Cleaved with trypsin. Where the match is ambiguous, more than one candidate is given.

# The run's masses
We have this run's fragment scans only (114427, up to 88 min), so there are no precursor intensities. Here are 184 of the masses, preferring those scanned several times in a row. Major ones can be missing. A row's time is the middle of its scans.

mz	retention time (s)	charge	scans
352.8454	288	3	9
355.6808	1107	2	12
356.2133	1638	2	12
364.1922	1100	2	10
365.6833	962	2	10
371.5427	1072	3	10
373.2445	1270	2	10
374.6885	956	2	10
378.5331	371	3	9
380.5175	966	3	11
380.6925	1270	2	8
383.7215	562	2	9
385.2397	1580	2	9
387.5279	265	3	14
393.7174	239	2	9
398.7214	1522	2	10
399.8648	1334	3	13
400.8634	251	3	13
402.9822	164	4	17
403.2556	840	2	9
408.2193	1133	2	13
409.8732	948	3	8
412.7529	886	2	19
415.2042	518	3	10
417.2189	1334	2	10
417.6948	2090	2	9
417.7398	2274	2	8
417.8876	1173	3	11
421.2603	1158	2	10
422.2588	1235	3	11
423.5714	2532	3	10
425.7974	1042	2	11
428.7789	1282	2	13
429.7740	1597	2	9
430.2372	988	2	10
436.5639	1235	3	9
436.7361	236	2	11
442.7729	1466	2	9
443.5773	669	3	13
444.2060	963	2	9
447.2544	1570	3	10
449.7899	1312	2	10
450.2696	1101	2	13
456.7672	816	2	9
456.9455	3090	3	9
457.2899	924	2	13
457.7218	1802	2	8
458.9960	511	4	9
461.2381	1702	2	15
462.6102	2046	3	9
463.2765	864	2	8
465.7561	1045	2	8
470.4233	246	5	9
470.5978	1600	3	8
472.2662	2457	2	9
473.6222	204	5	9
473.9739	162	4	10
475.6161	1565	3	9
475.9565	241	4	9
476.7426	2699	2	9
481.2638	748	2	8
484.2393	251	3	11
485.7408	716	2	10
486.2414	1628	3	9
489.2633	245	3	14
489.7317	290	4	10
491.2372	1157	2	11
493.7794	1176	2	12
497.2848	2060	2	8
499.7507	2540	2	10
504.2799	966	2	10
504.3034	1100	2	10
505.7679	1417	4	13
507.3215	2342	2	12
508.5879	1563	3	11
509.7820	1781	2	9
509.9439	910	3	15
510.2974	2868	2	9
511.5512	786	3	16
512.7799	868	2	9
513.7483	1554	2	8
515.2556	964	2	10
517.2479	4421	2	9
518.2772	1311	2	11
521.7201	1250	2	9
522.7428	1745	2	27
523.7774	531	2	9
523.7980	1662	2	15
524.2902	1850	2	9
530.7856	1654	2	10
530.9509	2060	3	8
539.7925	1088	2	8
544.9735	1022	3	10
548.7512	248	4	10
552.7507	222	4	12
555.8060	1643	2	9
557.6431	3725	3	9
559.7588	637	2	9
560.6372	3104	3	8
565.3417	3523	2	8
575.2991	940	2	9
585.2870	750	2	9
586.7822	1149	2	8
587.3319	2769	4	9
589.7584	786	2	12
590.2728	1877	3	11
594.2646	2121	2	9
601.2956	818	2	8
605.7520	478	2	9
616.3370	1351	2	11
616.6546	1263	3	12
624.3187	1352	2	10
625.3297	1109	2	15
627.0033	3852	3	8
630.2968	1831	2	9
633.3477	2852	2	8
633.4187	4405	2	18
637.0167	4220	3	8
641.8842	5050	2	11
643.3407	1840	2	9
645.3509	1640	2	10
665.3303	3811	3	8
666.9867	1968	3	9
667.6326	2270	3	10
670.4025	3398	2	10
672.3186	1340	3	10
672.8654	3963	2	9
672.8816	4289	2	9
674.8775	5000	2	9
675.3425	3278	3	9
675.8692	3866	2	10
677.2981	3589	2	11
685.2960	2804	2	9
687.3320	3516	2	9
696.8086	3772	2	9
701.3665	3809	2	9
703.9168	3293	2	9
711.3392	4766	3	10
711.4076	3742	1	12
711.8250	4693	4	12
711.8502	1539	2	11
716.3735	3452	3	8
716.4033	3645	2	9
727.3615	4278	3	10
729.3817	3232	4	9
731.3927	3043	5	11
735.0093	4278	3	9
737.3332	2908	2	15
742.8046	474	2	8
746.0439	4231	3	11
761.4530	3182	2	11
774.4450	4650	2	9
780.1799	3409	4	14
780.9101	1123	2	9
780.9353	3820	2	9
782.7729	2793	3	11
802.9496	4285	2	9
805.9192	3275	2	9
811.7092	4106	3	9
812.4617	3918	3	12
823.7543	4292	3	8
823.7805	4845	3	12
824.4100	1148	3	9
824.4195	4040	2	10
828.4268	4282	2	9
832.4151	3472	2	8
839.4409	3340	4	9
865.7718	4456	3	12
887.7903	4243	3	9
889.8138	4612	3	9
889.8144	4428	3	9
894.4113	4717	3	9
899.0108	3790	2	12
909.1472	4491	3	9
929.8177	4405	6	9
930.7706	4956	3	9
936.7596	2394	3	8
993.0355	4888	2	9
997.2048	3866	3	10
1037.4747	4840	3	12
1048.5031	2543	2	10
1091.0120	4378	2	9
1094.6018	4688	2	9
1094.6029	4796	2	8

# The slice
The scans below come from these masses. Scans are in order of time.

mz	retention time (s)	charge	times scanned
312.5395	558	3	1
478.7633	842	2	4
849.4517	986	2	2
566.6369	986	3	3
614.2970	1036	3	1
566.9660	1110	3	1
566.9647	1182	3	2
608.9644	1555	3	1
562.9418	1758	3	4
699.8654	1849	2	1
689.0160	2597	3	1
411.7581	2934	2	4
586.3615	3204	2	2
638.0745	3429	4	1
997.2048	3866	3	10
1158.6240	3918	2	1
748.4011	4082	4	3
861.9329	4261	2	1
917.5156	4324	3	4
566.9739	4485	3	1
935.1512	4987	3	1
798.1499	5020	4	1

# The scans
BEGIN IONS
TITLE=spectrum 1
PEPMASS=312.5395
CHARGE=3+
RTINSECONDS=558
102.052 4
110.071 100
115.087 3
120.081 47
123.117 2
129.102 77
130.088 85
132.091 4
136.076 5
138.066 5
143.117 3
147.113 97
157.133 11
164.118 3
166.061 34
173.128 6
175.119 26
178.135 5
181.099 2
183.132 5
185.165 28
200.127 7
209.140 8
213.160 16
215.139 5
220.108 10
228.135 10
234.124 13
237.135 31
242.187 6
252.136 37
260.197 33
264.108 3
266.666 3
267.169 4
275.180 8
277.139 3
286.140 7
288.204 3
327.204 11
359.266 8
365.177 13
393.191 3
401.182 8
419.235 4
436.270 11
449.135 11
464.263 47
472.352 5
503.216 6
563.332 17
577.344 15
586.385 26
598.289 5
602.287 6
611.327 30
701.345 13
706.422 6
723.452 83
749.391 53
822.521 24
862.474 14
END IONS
Identified fragments: Imm-H 110.071; y1-H2O 129.102; y1-NH3 130.088; y1 147.113; a2 185.165; int VH-CO 209.140; b2 213.160; int NL 228.135; int VH 237.135; y2-H2O 242.187; y2 260.197; int NLV 327.204; y3 359.266; a4 436.270; b4 464.263; y4 472.352; b5 577.344; y6-NH3 706.422; y6 723.452; y7 822.521
Best candidate: IVHNLVLK (prob. 99%)

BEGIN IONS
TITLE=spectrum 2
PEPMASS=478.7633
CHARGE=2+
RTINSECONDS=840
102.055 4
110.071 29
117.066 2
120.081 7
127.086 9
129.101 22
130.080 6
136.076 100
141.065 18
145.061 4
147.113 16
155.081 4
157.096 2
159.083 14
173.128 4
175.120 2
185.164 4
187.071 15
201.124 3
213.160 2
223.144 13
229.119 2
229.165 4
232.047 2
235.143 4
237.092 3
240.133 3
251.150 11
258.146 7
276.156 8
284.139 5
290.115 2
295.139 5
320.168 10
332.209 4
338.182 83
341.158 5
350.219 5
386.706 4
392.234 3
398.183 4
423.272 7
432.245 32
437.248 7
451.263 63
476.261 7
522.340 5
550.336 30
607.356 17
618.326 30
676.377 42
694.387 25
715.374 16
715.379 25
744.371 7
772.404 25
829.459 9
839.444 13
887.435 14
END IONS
Identified fragments: none made
Best candidate: unassigned

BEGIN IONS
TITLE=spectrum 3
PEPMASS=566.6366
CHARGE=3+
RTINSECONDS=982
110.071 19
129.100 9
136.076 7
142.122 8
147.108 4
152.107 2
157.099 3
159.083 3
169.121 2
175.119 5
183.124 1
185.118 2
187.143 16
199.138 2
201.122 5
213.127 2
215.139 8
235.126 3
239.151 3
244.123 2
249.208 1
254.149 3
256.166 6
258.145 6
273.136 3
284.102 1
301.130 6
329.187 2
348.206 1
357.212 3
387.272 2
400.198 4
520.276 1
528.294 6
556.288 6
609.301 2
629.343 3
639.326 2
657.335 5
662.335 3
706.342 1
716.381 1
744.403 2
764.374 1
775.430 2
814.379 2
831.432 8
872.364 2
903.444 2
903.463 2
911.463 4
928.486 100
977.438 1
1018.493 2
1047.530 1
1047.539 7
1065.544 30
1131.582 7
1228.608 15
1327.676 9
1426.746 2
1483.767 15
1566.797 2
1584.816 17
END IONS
Identified fragments: Imm-H 110.071; Imm-Y 136.076; y1 175.119; a2 187.143; b2 215.139; b3-H2O 254.149; int GVV 256.166; int TGV 258.145; int YH-CO 273.136; int YH 301.130; int TGVV 357.212; y3 387.272; int VYH 400.198; y6 744.403; y7 831.432; y8-NH3 911.463; y8 928.486; y9-H2O 1047.530; y9 1065.544; y10 1228.608; y11 1327.676; y12 1426.746; y13 1483.767; y14-H2O 1566.797; y14 1584.816
Best candidate: ITGVVYHPSNNELVR (prob. 99%)

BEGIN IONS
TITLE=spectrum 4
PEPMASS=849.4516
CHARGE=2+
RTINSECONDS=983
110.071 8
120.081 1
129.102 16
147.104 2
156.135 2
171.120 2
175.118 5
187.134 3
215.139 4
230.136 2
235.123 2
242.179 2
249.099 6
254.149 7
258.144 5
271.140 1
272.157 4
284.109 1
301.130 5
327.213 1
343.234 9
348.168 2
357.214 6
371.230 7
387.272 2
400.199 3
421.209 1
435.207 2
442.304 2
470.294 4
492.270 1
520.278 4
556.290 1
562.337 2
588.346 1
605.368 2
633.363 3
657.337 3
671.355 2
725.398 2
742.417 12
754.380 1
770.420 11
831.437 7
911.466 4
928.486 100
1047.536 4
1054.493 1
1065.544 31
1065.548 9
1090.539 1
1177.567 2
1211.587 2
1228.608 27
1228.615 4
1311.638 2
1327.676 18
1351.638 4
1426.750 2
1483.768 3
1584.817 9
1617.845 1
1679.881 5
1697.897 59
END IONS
The same neutral mass as scan 3, in a different charge state and at about the same time. Shared peaks include scan 3's y7, y8, y9, y10, y11, y12, y13 and y14.
Identified fragments: Imm-H 110.071; y1 175.118; b2 215.139; b3-H2O 254.149; int TGV 258.144; int YH 301.130; a4 343.234; int TGVV 357.214; b4 371.230; y3 387.272; int VYH 400.199; a5 442.304; b5 470.294; a6 605.368; b6 633.363; b7 770.420; y7 831.437; y8-NH3 911.466; y8 928.486; y9-H2O 1047.536; y9 1065.544; y10-NH3 1211.587; y10 1228.608; b12 1311.638; y11 1327.676; y12 1426.750; y13 1483.768; y14 1584.817; precursor 1697.897
Best candidate: ITGVVYHPSNNELVR (prob. 99%)

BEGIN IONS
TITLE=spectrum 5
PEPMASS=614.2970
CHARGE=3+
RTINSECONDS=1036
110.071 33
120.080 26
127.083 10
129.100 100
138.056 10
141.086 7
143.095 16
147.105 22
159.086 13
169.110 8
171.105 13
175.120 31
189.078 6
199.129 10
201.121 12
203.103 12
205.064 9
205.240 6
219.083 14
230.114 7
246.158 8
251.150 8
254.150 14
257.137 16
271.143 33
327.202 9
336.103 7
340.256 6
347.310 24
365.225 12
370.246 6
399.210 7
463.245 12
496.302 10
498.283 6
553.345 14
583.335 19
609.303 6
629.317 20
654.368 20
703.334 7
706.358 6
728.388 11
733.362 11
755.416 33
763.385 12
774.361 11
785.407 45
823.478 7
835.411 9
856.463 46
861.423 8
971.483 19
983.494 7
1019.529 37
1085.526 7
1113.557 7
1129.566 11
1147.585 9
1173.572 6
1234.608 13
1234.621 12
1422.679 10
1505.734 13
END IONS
Identified fragments: Imm-H 110.071; y1 175.120; y2 246.158; b3-H2O 254.150; int M[Oxidation]GM 336.103; y4 496.302; y5 583.335; y11-NH3++ 609.303; y6 654.368; y13-NH3++ 703.334; y7 755.416; y8 856.463; y9 1019.529; y10-H2O 1129.566; y10 1147.585; y11 1234.621; y13 1422.679
Best candidate: ASIM[Oxidation]GMSQYTTASHIAR (prob. 90%); or ASIMGM[Oxidation]SQYTTASHIAR (prob. 10%)

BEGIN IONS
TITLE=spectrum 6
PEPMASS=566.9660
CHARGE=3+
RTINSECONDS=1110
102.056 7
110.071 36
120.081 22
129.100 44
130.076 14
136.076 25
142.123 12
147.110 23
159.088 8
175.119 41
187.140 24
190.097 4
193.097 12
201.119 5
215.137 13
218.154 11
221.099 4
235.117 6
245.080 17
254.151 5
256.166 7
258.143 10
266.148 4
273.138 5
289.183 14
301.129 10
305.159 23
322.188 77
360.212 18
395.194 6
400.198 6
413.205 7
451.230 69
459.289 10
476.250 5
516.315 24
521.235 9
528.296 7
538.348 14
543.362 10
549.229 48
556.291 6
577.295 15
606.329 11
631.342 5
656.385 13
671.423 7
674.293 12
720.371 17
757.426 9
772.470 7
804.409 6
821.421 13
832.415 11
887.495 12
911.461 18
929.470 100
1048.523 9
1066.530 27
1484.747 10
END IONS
Against scan 4, this peptide measures about 0.99 Da heavier. Recurring here: that scan's b2 and y1. Shifted by that mass: scan 4's y7 to 832.415, y8 to 929.470, y9 to 1066.530, y13 to 1484.747.
Identified fragments: Imm-E 102.056; Imm-H 110.071; Imm-Y 136.076; y1 175.119; b2 215.137; b3-H2O 254.151; int GVV 256.166; int TGV 258.143; int VYH 400.198; y4 516.315; y5 631.342; y7 832.415; y8-H2O 911.461; y8 929.470; y9-H2O 1048.523; y9 1066.530; y13 1484.747
Best candidate: ITGVVYHPSNN[Deamidated]ELVR (prob. 98%)

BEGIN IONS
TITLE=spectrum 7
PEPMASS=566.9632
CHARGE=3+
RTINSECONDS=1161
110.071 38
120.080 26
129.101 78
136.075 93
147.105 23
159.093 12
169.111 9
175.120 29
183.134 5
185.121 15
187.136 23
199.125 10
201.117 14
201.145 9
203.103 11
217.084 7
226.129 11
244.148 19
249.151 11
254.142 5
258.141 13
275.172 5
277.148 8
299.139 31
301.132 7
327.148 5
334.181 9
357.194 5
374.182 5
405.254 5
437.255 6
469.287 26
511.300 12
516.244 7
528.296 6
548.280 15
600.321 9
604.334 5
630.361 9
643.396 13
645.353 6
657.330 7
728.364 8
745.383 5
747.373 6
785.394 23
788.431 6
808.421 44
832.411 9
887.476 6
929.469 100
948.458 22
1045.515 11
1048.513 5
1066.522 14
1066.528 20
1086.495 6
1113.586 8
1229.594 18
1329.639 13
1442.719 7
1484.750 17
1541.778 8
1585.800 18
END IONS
Same precursor as scan 6. A modification may sit on another residue here, which would move the fragments between the two sites. Shared peaks include that scan's y1, y7, y8, y9 and y13.
Identified fragments: Imm-H 110.071; Imm-Y 136.075; y1 175.120; y5 630.361; y6-NH3 728.364; y6 745.383; y7 832.411; y8 929.469; y9-H2O 1048.513; y9 1066.528; y10 1229.594; y13 1484.750; y14 1585.800
Best candidate: ITGVVYHPSN[Deamidated]NELVR (prob. 85%); or ITGVVYHPSNN[Deamidated]ELVR (prob. 10%)

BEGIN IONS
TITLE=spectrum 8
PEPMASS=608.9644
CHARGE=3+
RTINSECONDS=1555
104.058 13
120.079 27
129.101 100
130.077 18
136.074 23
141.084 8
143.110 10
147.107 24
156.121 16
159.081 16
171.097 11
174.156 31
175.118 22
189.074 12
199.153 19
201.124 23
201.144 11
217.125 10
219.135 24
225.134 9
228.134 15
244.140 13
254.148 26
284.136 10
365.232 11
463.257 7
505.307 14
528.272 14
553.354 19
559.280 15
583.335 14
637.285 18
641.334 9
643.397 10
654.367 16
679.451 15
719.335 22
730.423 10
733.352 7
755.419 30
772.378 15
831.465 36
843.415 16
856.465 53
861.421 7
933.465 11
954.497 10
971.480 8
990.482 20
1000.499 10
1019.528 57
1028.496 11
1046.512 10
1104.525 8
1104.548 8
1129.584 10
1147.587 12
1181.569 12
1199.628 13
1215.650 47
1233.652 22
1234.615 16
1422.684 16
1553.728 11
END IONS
Compared with scan 5, this peptide measures about 16.00 Da lighter. Shared peaks include scan 5's y5, y6, y7, y8, y9, y10, y11 and y13.
Identified fragments: Imm-Y 136.074; y1 175.118; b3-H2O 254.148; y5 583.335; y6 654.367; y7 755.419; y8 856.465; y9 1019.528; y10-H2O 1129.584; y10 1147.587; y11 1234.615; y13 1422.684; y14 1553.728
Best candidate: ASIMGMSQYTTASHIAR (prob. 99%)

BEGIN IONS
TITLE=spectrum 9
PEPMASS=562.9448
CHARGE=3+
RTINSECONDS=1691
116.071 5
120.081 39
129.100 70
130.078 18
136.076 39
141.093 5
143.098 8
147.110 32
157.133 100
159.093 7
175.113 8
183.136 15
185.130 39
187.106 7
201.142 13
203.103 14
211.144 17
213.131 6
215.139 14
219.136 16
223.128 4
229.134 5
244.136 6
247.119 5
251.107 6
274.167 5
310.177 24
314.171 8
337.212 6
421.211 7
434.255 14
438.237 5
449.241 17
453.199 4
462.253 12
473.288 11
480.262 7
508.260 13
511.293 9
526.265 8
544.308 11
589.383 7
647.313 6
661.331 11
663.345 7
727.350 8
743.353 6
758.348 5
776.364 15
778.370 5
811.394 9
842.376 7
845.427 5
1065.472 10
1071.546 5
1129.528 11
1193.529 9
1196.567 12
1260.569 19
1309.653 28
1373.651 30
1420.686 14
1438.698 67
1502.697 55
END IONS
Identified fragments: Imm-F 120.081; Imm-Y 136.076; a2 157.133; b2 185.130; y2 310.177; b3 314.171; y3-NH3 421.211; y3 438.237; y6-CH4SO 663.345; y6 727.350; y7-CH4SO 778.370; y7 842.376; y10-CH4SO 1196.567; y10 1260.569; y11-CH4SO 1309.653; y11 1373.651; y12-CH4SO 1438.698; y12 1502.697
Best candidate: ALELFRN[Deamidated]DM[Oxidation]AAQYK (prob. 90%)

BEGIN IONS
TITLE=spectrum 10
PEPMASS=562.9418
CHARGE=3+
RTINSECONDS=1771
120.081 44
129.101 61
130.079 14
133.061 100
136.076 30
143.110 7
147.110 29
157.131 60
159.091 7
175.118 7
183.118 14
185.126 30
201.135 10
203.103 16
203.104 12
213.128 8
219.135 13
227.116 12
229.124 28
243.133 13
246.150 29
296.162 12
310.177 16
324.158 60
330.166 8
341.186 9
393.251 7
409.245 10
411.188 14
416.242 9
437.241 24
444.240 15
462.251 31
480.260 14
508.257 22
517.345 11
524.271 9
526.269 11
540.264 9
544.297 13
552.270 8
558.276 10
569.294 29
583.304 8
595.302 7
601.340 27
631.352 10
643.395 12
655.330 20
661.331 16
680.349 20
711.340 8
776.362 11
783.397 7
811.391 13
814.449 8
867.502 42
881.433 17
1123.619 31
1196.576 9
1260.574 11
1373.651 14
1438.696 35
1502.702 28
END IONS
Identified fragments: Imm-F 120.081; y1-H2O 129.101; Imm-Y 136.076; y1 147.110; a2 157.131; b2 185.126; b3-H2O 296.162; y2 310.177; b4-H2O 409.245; y10-CH4SO 1196.576; y10 1260.574; y11 1373.651; y12-CH4SO 1438.696; y12 1502.702
Best candidate: ALELFRN[Deamidated]DM[Oxidation]AAQYK (prob. 20%); or ALELFRNDM[Oxidation]AAQ[Deamidated]YK (prob. 10%); or anything else (prob. 70%)

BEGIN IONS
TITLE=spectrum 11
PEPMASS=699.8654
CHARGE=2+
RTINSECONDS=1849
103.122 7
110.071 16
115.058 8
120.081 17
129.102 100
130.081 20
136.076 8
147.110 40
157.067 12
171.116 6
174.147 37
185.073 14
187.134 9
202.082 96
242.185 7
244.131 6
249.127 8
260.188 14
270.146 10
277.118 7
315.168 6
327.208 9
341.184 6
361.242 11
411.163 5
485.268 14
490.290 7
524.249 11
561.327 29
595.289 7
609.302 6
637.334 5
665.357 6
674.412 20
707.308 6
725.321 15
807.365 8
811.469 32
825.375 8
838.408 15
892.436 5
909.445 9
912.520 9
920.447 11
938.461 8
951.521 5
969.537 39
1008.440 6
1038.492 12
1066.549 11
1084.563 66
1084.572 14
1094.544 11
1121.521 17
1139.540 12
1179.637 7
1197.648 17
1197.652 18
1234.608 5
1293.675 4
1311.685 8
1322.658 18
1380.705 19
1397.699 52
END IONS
Identified fragments: Imm-H 110.071; y1-H2O 129.102; y1 147.110; b2 202.082; y2-H2O 242.185; b3 315.168; y3 361.242; int DGTH 411.163; y9++ 485.268; y4 490.290; y5 561.327; y6 674.412; b7-H2O 707.308; b7 725.321; y7 811.469; b8 838.408; b9 909.445; y8 912.520; y9-H2O 951.521; y9 969.537; b10 1038.492; y10-H2O 1066.549; y10 1084.563; b11-H2O 1121.521; b11 1139.540; y11-H2O 1179.637; y11 1197.648; b12-H2O 1234.608; y12-H2O 1293.675; y12 1311.685
Best candidate: SNIDGTHIAETLK (prob. 50%); or SNIDGTHLAETLK (prob. 50%)

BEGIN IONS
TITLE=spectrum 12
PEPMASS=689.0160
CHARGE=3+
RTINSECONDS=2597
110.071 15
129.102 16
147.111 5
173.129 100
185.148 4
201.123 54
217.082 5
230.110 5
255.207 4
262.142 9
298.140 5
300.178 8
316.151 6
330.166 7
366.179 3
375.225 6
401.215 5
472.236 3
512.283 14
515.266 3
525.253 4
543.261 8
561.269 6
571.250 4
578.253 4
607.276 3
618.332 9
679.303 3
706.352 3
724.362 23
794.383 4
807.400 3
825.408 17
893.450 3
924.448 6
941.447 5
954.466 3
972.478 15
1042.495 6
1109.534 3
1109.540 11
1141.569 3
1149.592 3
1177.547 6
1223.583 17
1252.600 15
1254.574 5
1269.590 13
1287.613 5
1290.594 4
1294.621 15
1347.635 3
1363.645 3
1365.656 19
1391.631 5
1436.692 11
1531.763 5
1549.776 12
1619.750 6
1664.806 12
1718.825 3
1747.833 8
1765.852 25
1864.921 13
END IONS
Identified fragments: Imm-H 110.071; y1-H2O 129.102; y1 147.111; a2 173.129; b2 201.123; int TD 217.082; y2 262.142; int VTD-H2O 298.140; int VTD 316.151; int TDL 330.166; int DHL 366.179; y3 375.225; y4 512.283; int PDHLD 578.253; y6-H2O 706.352; y6 724.362; y7-H2O 807.400; y7 825.408; b17-H2O++ 893.450; y17-NH3++ 924.448; y8-H2O 954.466; y8 972.478; y9 1109.540; y10 1223.583; y11 1294.621; y12-H2O 1347.635; y12 1365.656; y13 1436.692; y14-H2O 1531.763; y14 1549.776; y15 1664.806; y16-H2O 1747.833; y16 1765.852; y17 1864.921
Best candidate: SLVTDLAAANHFTPDHLDK (prob. 99%)

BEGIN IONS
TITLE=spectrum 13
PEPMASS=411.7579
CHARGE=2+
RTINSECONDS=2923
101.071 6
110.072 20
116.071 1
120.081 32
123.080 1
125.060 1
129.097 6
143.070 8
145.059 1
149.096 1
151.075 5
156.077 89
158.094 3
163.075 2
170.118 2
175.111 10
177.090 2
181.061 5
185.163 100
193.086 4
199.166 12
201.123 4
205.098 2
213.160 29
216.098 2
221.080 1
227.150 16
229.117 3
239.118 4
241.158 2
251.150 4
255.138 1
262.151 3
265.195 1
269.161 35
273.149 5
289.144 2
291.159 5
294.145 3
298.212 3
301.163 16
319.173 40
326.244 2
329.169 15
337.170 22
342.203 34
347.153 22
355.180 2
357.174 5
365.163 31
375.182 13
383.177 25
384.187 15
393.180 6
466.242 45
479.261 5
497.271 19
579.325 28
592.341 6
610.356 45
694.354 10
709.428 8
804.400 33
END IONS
Identified fragments: Imm-H 110.072; y1 156.077; a2 185.163; int LD-CO 201.123; b2 213.160; int LD 229.117; y2-H2O 251.150; y2 269.161; b3 326.244; int LLD 342.203; y3 384.187; y4-H2O 479.261; y4 497.271; y5-H2O 592.341; y5 610.356; y6 709.428
Best candidate: LVLLDLH (prob. 99%)

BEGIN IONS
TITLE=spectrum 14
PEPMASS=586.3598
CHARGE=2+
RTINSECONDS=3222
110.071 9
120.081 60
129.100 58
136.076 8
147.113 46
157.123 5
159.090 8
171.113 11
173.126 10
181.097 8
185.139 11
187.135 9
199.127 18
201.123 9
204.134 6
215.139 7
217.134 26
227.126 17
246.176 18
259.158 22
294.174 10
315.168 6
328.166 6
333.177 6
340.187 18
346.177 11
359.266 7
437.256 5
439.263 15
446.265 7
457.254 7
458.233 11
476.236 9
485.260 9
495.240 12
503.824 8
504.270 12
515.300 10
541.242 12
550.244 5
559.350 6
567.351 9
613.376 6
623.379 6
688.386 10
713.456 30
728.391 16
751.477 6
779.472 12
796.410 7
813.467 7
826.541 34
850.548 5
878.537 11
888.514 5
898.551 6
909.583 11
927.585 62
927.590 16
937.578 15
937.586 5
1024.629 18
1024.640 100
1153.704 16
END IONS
Identified fragments: Imm-F 120.081; y1 147.113; int TL 215.139; a2 217.134; b3-H2O 328.166; int PEI 340.187; b3 346.177; y3 359.266; y9-H2O++ 503.824; y5-H2O 567.351; y6 713.456; y7 826.541; y8-H2O 909.583; y8 927.590; y9 1024.640
Best candidate: FPTLKPEIVK (prob. 99%)

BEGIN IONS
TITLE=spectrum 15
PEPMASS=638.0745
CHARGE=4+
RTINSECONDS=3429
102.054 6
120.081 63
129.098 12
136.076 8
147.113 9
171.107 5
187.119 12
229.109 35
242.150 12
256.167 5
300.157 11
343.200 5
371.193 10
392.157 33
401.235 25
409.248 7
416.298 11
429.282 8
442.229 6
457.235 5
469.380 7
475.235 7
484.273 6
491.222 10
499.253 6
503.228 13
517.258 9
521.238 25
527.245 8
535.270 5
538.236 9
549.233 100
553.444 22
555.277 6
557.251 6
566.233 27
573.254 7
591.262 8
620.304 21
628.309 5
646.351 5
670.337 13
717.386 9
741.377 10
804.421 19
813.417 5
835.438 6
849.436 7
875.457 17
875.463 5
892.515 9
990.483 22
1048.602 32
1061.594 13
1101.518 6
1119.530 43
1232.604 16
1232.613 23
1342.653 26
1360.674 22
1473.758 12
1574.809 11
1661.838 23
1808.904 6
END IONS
Identified fragments: Imm-E 102.054; Imm-F 120.081; y1 147.113; int AAL 256.167; b3 300.157; a4 343.200; b4 371.193; y3 416.298; b5 484.273; y5 646.351; b7 670.337; y6 717.386; b8 741.377; y7 804.421; y8 875.457; y9 990.483; y10-H2O 1101.518; y10 1119.530; y11 1232.613; y12-H2O 1342.653; y12 1360.674; y13 1473.758; y14 1574.809; y15 1661.838; y16 1808.904
Best candidate: VEAALADAFSTLQIEDASADDLRK (prob. 99%)

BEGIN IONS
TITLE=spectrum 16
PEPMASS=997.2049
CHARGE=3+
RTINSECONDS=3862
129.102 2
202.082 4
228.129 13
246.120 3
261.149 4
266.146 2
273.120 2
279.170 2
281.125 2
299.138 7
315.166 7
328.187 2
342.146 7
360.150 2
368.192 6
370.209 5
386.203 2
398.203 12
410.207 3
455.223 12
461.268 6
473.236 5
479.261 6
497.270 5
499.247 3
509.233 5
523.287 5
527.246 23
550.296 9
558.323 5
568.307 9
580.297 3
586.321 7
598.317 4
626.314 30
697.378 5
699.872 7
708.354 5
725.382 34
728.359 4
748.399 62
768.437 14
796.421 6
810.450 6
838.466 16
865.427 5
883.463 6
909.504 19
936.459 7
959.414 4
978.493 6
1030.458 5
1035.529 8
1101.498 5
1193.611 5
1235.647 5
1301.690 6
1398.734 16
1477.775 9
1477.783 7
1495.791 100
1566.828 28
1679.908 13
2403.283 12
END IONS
Identified fragments: y1-H2O 129.102; int NS 202.082; int NSA 273.120; b3 315.166; int VEV 328.187; int NSAS 360.150; b4-H2O 368.192; b4 386.203; int PSNV 398.203; b5-H2O 455.223; y4 461.268; b5 473.236; int PSNVE 527.246; a6 558.323; b6-H2O 568.307; b6 586.321; int PSNVEV 626.314; y13++ 699.872; y14++ 748.399; y7 768.437; y8 883.463; b12-H2O 1193.611; y12 1301.690; y13 1398.734; b15-NH3 1477.783; y14 1495.791; y15 1566.828; y16 1679.908
Best candidate: LNSASIPSNVEVVIAPPAAYLDHAVSLNK (prob. 90%)

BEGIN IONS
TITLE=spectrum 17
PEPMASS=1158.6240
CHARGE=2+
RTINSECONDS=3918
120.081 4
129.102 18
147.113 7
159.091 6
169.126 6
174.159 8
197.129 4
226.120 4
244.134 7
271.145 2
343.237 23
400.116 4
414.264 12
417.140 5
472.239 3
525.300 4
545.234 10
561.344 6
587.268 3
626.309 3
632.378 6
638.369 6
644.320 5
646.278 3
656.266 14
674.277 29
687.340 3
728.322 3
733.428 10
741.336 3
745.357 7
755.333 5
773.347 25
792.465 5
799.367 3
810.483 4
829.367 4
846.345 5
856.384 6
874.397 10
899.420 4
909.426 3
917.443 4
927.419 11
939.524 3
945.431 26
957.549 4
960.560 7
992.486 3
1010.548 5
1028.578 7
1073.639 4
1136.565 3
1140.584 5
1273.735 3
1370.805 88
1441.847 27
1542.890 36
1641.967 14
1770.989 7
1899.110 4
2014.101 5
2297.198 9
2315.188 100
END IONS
Identified fragments: Imm-F 120.081; y1-H2O 129.102; y1 147.113; Imm-W 159.091; int PV 197.129; y3 343.237; y4 414.264; b3 417.140; int DKEV 472.239; int PLSLN 525.300; b4 545.234; y5 561.344; y6 632.378; b5-H2O 656.266; b5 674.277; y7 733.428; a6 745.357; b6-H2O 755.333; b6 773.347; b7-H2O 856.384; b7 874.397; a8 917.443; b8-H2O 927.419; b8 945.431; y9 960.560; y10 1073.639; y12 1273.735; y13 1370.805; y14 1441.847; y15 1542.890; y16 1641.967; y17 1770.989; y18 1899.110; y19 2014.101
Best candidate: WDDKEVTAPLSLNITAFAPVK via the M+1 peak (prob. 99%)

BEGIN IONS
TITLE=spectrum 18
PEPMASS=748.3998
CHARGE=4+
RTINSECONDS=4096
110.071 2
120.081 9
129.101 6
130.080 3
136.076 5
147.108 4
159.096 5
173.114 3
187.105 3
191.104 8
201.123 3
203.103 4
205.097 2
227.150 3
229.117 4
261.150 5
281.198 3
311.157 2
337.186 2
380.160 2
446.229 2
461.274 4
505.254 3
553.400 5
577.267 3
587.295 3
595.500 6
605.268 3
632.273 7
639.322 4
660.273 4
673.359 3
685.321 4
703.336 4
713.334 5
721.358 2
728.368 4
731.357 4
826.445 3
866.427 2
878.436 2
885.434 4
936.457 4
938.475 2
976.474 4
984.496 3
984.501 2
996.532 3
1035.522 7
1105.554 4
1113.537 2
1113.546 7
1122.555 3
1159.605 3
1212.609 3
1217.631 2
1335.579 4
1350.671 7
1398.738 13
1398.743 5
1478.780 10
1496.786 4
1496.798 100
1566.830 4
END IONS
Relative to scan 16, this peptide measures about 0.98 Da heavier. Shared peaks include that scan's y4, y13 and y15. Shifted by that mass: scan 16's b6 to 587.295.
Identified fragments: Imm-H 110.071; y1-H2O 129.101; Imm-Y 136.076; a2 201.123; b2 229.117; int APPA 337.186; y4 461.274; b6 587.295; y8-NH3 866.427; b9 885.434; b10 984.501; y9 996.532; b11 1113.546; y10 1159.605; b12 1212.609; y13 1398.738; b15-NH3 1478.780; y15 1566.830
Best candidate: LN[Deamidated]SASIPSNVEVVIAPPAAYLDHAVSLNK (prob. 85%); or anything else (prob. 15%)

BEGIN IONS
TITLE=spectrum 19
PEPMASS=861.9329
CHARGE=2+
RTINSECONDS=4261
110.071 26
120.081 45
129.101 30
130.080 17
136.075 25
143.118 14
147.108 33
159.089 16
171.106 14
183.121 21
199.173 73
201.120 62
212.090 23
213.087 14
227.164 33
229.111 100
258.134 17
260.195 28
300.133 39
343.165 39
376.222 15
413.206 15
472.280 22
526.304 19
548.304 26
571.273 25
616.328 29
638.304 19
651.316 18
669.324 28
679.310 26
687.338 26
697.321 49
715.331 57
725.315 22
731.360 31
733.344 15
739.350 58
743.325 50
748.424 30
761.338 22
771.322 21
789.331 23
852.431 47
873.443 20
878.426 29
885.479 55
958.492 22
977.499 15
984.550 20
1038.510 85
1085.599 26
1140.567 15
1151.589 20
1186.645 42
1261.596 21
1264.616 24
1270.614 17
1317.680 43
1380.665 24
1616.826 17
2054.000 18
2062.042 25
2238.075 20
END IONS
Identified fragments: y1-H2O 129.101; b5 571.273; y6 638.304; y7 739.350; y8 852.431; y9 1038.510; y10 1151.589; y12 1380.665
Best candidate: DLLNDIWITSTESSK via the M+1 peak (prob. 90%)

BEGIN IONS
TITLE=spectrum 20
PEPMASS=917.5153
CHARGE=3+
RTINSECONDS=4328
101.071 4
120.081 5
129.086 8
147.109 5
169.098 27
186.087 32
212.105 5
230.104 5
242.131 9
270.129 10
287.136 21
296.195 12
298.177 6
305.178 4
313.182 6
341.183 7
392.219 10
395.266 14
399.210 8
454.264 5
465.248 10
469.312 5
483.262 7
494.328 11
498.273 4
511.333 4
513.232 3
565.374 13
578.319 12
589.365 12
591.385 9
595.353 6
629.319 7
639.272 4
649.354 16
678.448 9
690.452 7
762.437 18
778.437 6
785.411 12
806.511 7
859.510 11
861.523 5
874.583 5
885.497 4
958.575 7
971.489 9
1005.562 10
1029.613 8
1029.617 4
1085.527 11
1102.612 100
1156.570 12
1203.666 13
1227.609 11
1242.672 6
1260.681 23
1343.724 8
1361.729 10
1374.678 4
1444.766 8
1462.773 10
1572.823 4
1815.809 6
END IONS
Identified fragments: Imm-Q 101.071; b2 186.087; b3 287.136; int VPV 296.195; int TPV 298.177; y3 305.178; int PSGV 341.183; y4 392.219; int VPVV 395.266; int PSGVI 454.264; b5-H2O 465.248; b5 483.262; int PVVVVA 565.374; y6 578.319; int PVPVVV 591.385; y7 649.354; y8 762.437; b8 778.437; b9-H2O 859.510; b10-H2O 958.575; y11 1005.562; b11-H2O 1029.613; y12 1102.612; y13 1203.666; y14-H2O 1242.672; y14 1260.681; y15-H2O 1343.724; y15 1361.729; y16-H2O 1444.766; y16 1462.773; y17-H2O 1572.823
Best candidate: GQTPVPVVVVALQTTGTPSGVIASVSGTK (prob. 99%)

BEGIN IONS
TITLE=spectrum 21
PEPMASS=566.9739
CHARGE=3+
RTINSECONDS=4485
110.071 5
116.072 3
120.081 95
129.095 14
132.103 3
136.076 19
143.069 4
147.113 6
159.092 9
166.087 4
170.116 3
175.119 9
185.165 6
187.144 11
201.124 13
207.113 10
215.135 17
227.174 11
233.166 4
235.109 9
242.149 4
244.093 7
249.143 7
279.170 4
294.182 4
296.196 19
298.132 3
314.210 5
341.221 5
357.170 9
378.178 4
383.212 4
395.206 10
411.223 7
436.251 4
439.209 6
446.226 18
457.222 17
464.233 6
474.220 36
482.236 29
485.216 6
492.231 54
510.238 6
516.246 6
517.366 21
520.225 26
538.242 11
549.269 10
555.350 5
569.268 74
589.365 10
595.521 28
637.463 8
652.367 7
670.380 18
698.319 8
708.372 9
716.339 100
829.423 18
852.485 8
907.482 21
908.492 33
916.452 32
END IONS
Identified fragments: Imm-F 120.081; Imm-Y 136.076; y1 175.119; a2 187.144; int TV 201.124; int FS-CO 207.113; int FS 235.109; int LQ 242.149; int QD 244.093; b3-H2O 296.196; b3 314.210; int VLQ 341.221; y3-NH3 378.178; y3 395.206; y4 482.236; b5 555.350; y5 569.268; b6-H2O 652.367; b6 670.380; y6-H2O 698.319; y6 716.339; y7 829.423; b8-H2O 852.485; y8 916.452
Best candidate: LTVLQDISIFSSYGR (prob. 99%)

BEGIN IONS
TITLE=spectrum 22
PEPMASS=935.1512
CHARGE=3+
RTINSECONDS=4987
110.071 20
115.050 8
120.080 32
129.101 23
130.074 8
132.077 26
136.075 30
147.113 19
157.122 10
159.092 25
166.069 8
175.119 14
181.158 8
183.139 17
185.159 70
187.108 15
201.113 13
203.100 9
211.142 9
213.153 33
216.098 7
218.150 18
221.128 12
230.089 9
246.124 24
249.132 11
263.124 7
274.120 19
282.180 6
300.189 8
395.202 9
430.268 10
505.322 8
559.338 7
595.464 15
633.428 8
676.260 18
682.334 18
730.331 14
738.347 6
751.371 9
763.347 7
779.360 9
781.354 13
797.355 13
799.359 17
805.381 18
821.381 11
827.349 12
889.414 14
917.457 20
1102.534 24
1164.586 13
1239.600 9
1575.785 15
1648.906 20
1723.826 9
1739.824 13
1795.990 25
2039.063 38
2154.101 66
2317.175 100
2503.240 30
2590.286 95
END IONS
Identified fragments: Imm-F 120.080; y1-H2O 129.101; Imm-Y 136.075; y1 147.113; Imm-W 159.092; int VS 187.108; y2 218.150; int SW-CO 246.124; int SW 274.120; b3-H2O 282.180; b3 300.189; y5 559.338; y15 1648.906; y16 1795.990; y18 2039.063; y19 2154.101; y20 2317.175; y21 2503.240; y22 2590.286
Best candidate: LVSWYDNEFGYSTRVVDLVELVAK via the M+1 peak (prob. 90%)

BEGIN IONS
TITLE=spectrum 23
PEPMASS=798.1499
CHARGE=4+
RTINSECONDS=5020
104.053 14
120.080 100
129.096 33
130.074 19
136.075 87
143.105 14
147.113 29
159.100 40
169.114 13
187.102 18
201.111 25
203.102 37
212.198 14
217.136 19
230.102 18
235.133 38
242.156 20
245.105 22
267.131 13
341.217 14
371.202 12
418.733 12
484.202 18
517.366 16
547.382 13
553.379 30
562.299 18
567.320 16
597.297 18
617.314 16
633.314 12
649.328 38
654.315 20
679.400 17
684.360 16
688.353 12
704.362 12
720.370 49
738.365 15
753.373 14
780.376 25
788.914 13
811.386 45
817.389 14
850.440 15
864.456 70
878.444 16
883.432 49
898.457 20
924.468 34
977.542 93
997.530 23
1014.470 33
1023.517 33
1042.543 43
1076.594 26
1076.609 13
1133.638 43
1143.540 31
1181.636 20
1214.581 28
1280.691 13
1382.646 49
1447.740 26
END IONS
Identified fragments: Imm-M 104.053; Imm-F 120.080; Imm-Y 136.075; y1 147.113; y4 562.299; b11++ 567.320; b5 597.297; y5 649.328; b6 654.315; y6 720.370; b8 864.456; y7 883.432; b9 977.542; y8 1014.470; b10 1076.609; b11 1133.638; b12 1280.691; y12 1382.646
Best candidate: N[Deamidated]IRPDGPLLVGFLANNDPAAEMYASWTQK (prob. 95%)

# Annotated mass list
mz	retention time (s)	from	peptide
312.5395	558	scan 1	IVHNLVLK
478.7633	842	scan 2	unknown
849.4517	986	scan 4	ITGVVYHPSNNELVR
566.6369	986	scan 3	ITGVVYHPSNNELVR
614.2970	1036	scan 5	ASIM[Oxidation]GMSQYTTASHIAR (site uncertain)
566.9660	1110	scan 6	ITGVVYHPSNN[Deamidated]ELVR
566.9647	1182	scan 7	ITGVVYHPSN[Deamidated]NELVR (site uncertain)
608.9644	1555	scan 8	ASIMGMSQYTTASHIAR
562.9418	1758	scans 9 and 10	ALELFRN[Deamidated]DM[Oxidation]AAQYK
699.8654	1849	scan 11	SNIDGTHIAETLK (I or L uncertain)
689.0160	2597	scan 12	SLVTDLAAANHFTPDHLDK
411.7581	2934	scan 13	LVLLDLH
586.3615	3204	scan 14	FPTLKPEIVK
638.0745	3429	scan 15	VEAALADAFSTLQIEDASADDLRK
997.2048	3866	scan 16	LNSASIPSNVEVVIAPPAAYLDHAVSLNK
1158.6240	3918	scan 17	WDDKEVTAPLSLNITAFAPVK via the M+1 peak
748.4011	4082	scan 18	LN[Deamidated]SASIPSNVEVVIAPPAAYLDHAVSLNK
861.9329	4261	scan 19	DLLNDIWITSTESSK via the M+1 peak
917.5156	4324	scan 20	GQTPVPVVVVALQTTGTPSGVIASVSGTK
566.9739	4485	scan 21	LTVLQDISIFSSYGR
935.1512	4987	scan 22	LVSWYDNEFGYSTRVVDLVELVAK via the M+1 peak
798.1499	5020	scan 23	N[Deamidated]IRPDGPLLVGFLANNDPAAEMYASWTQK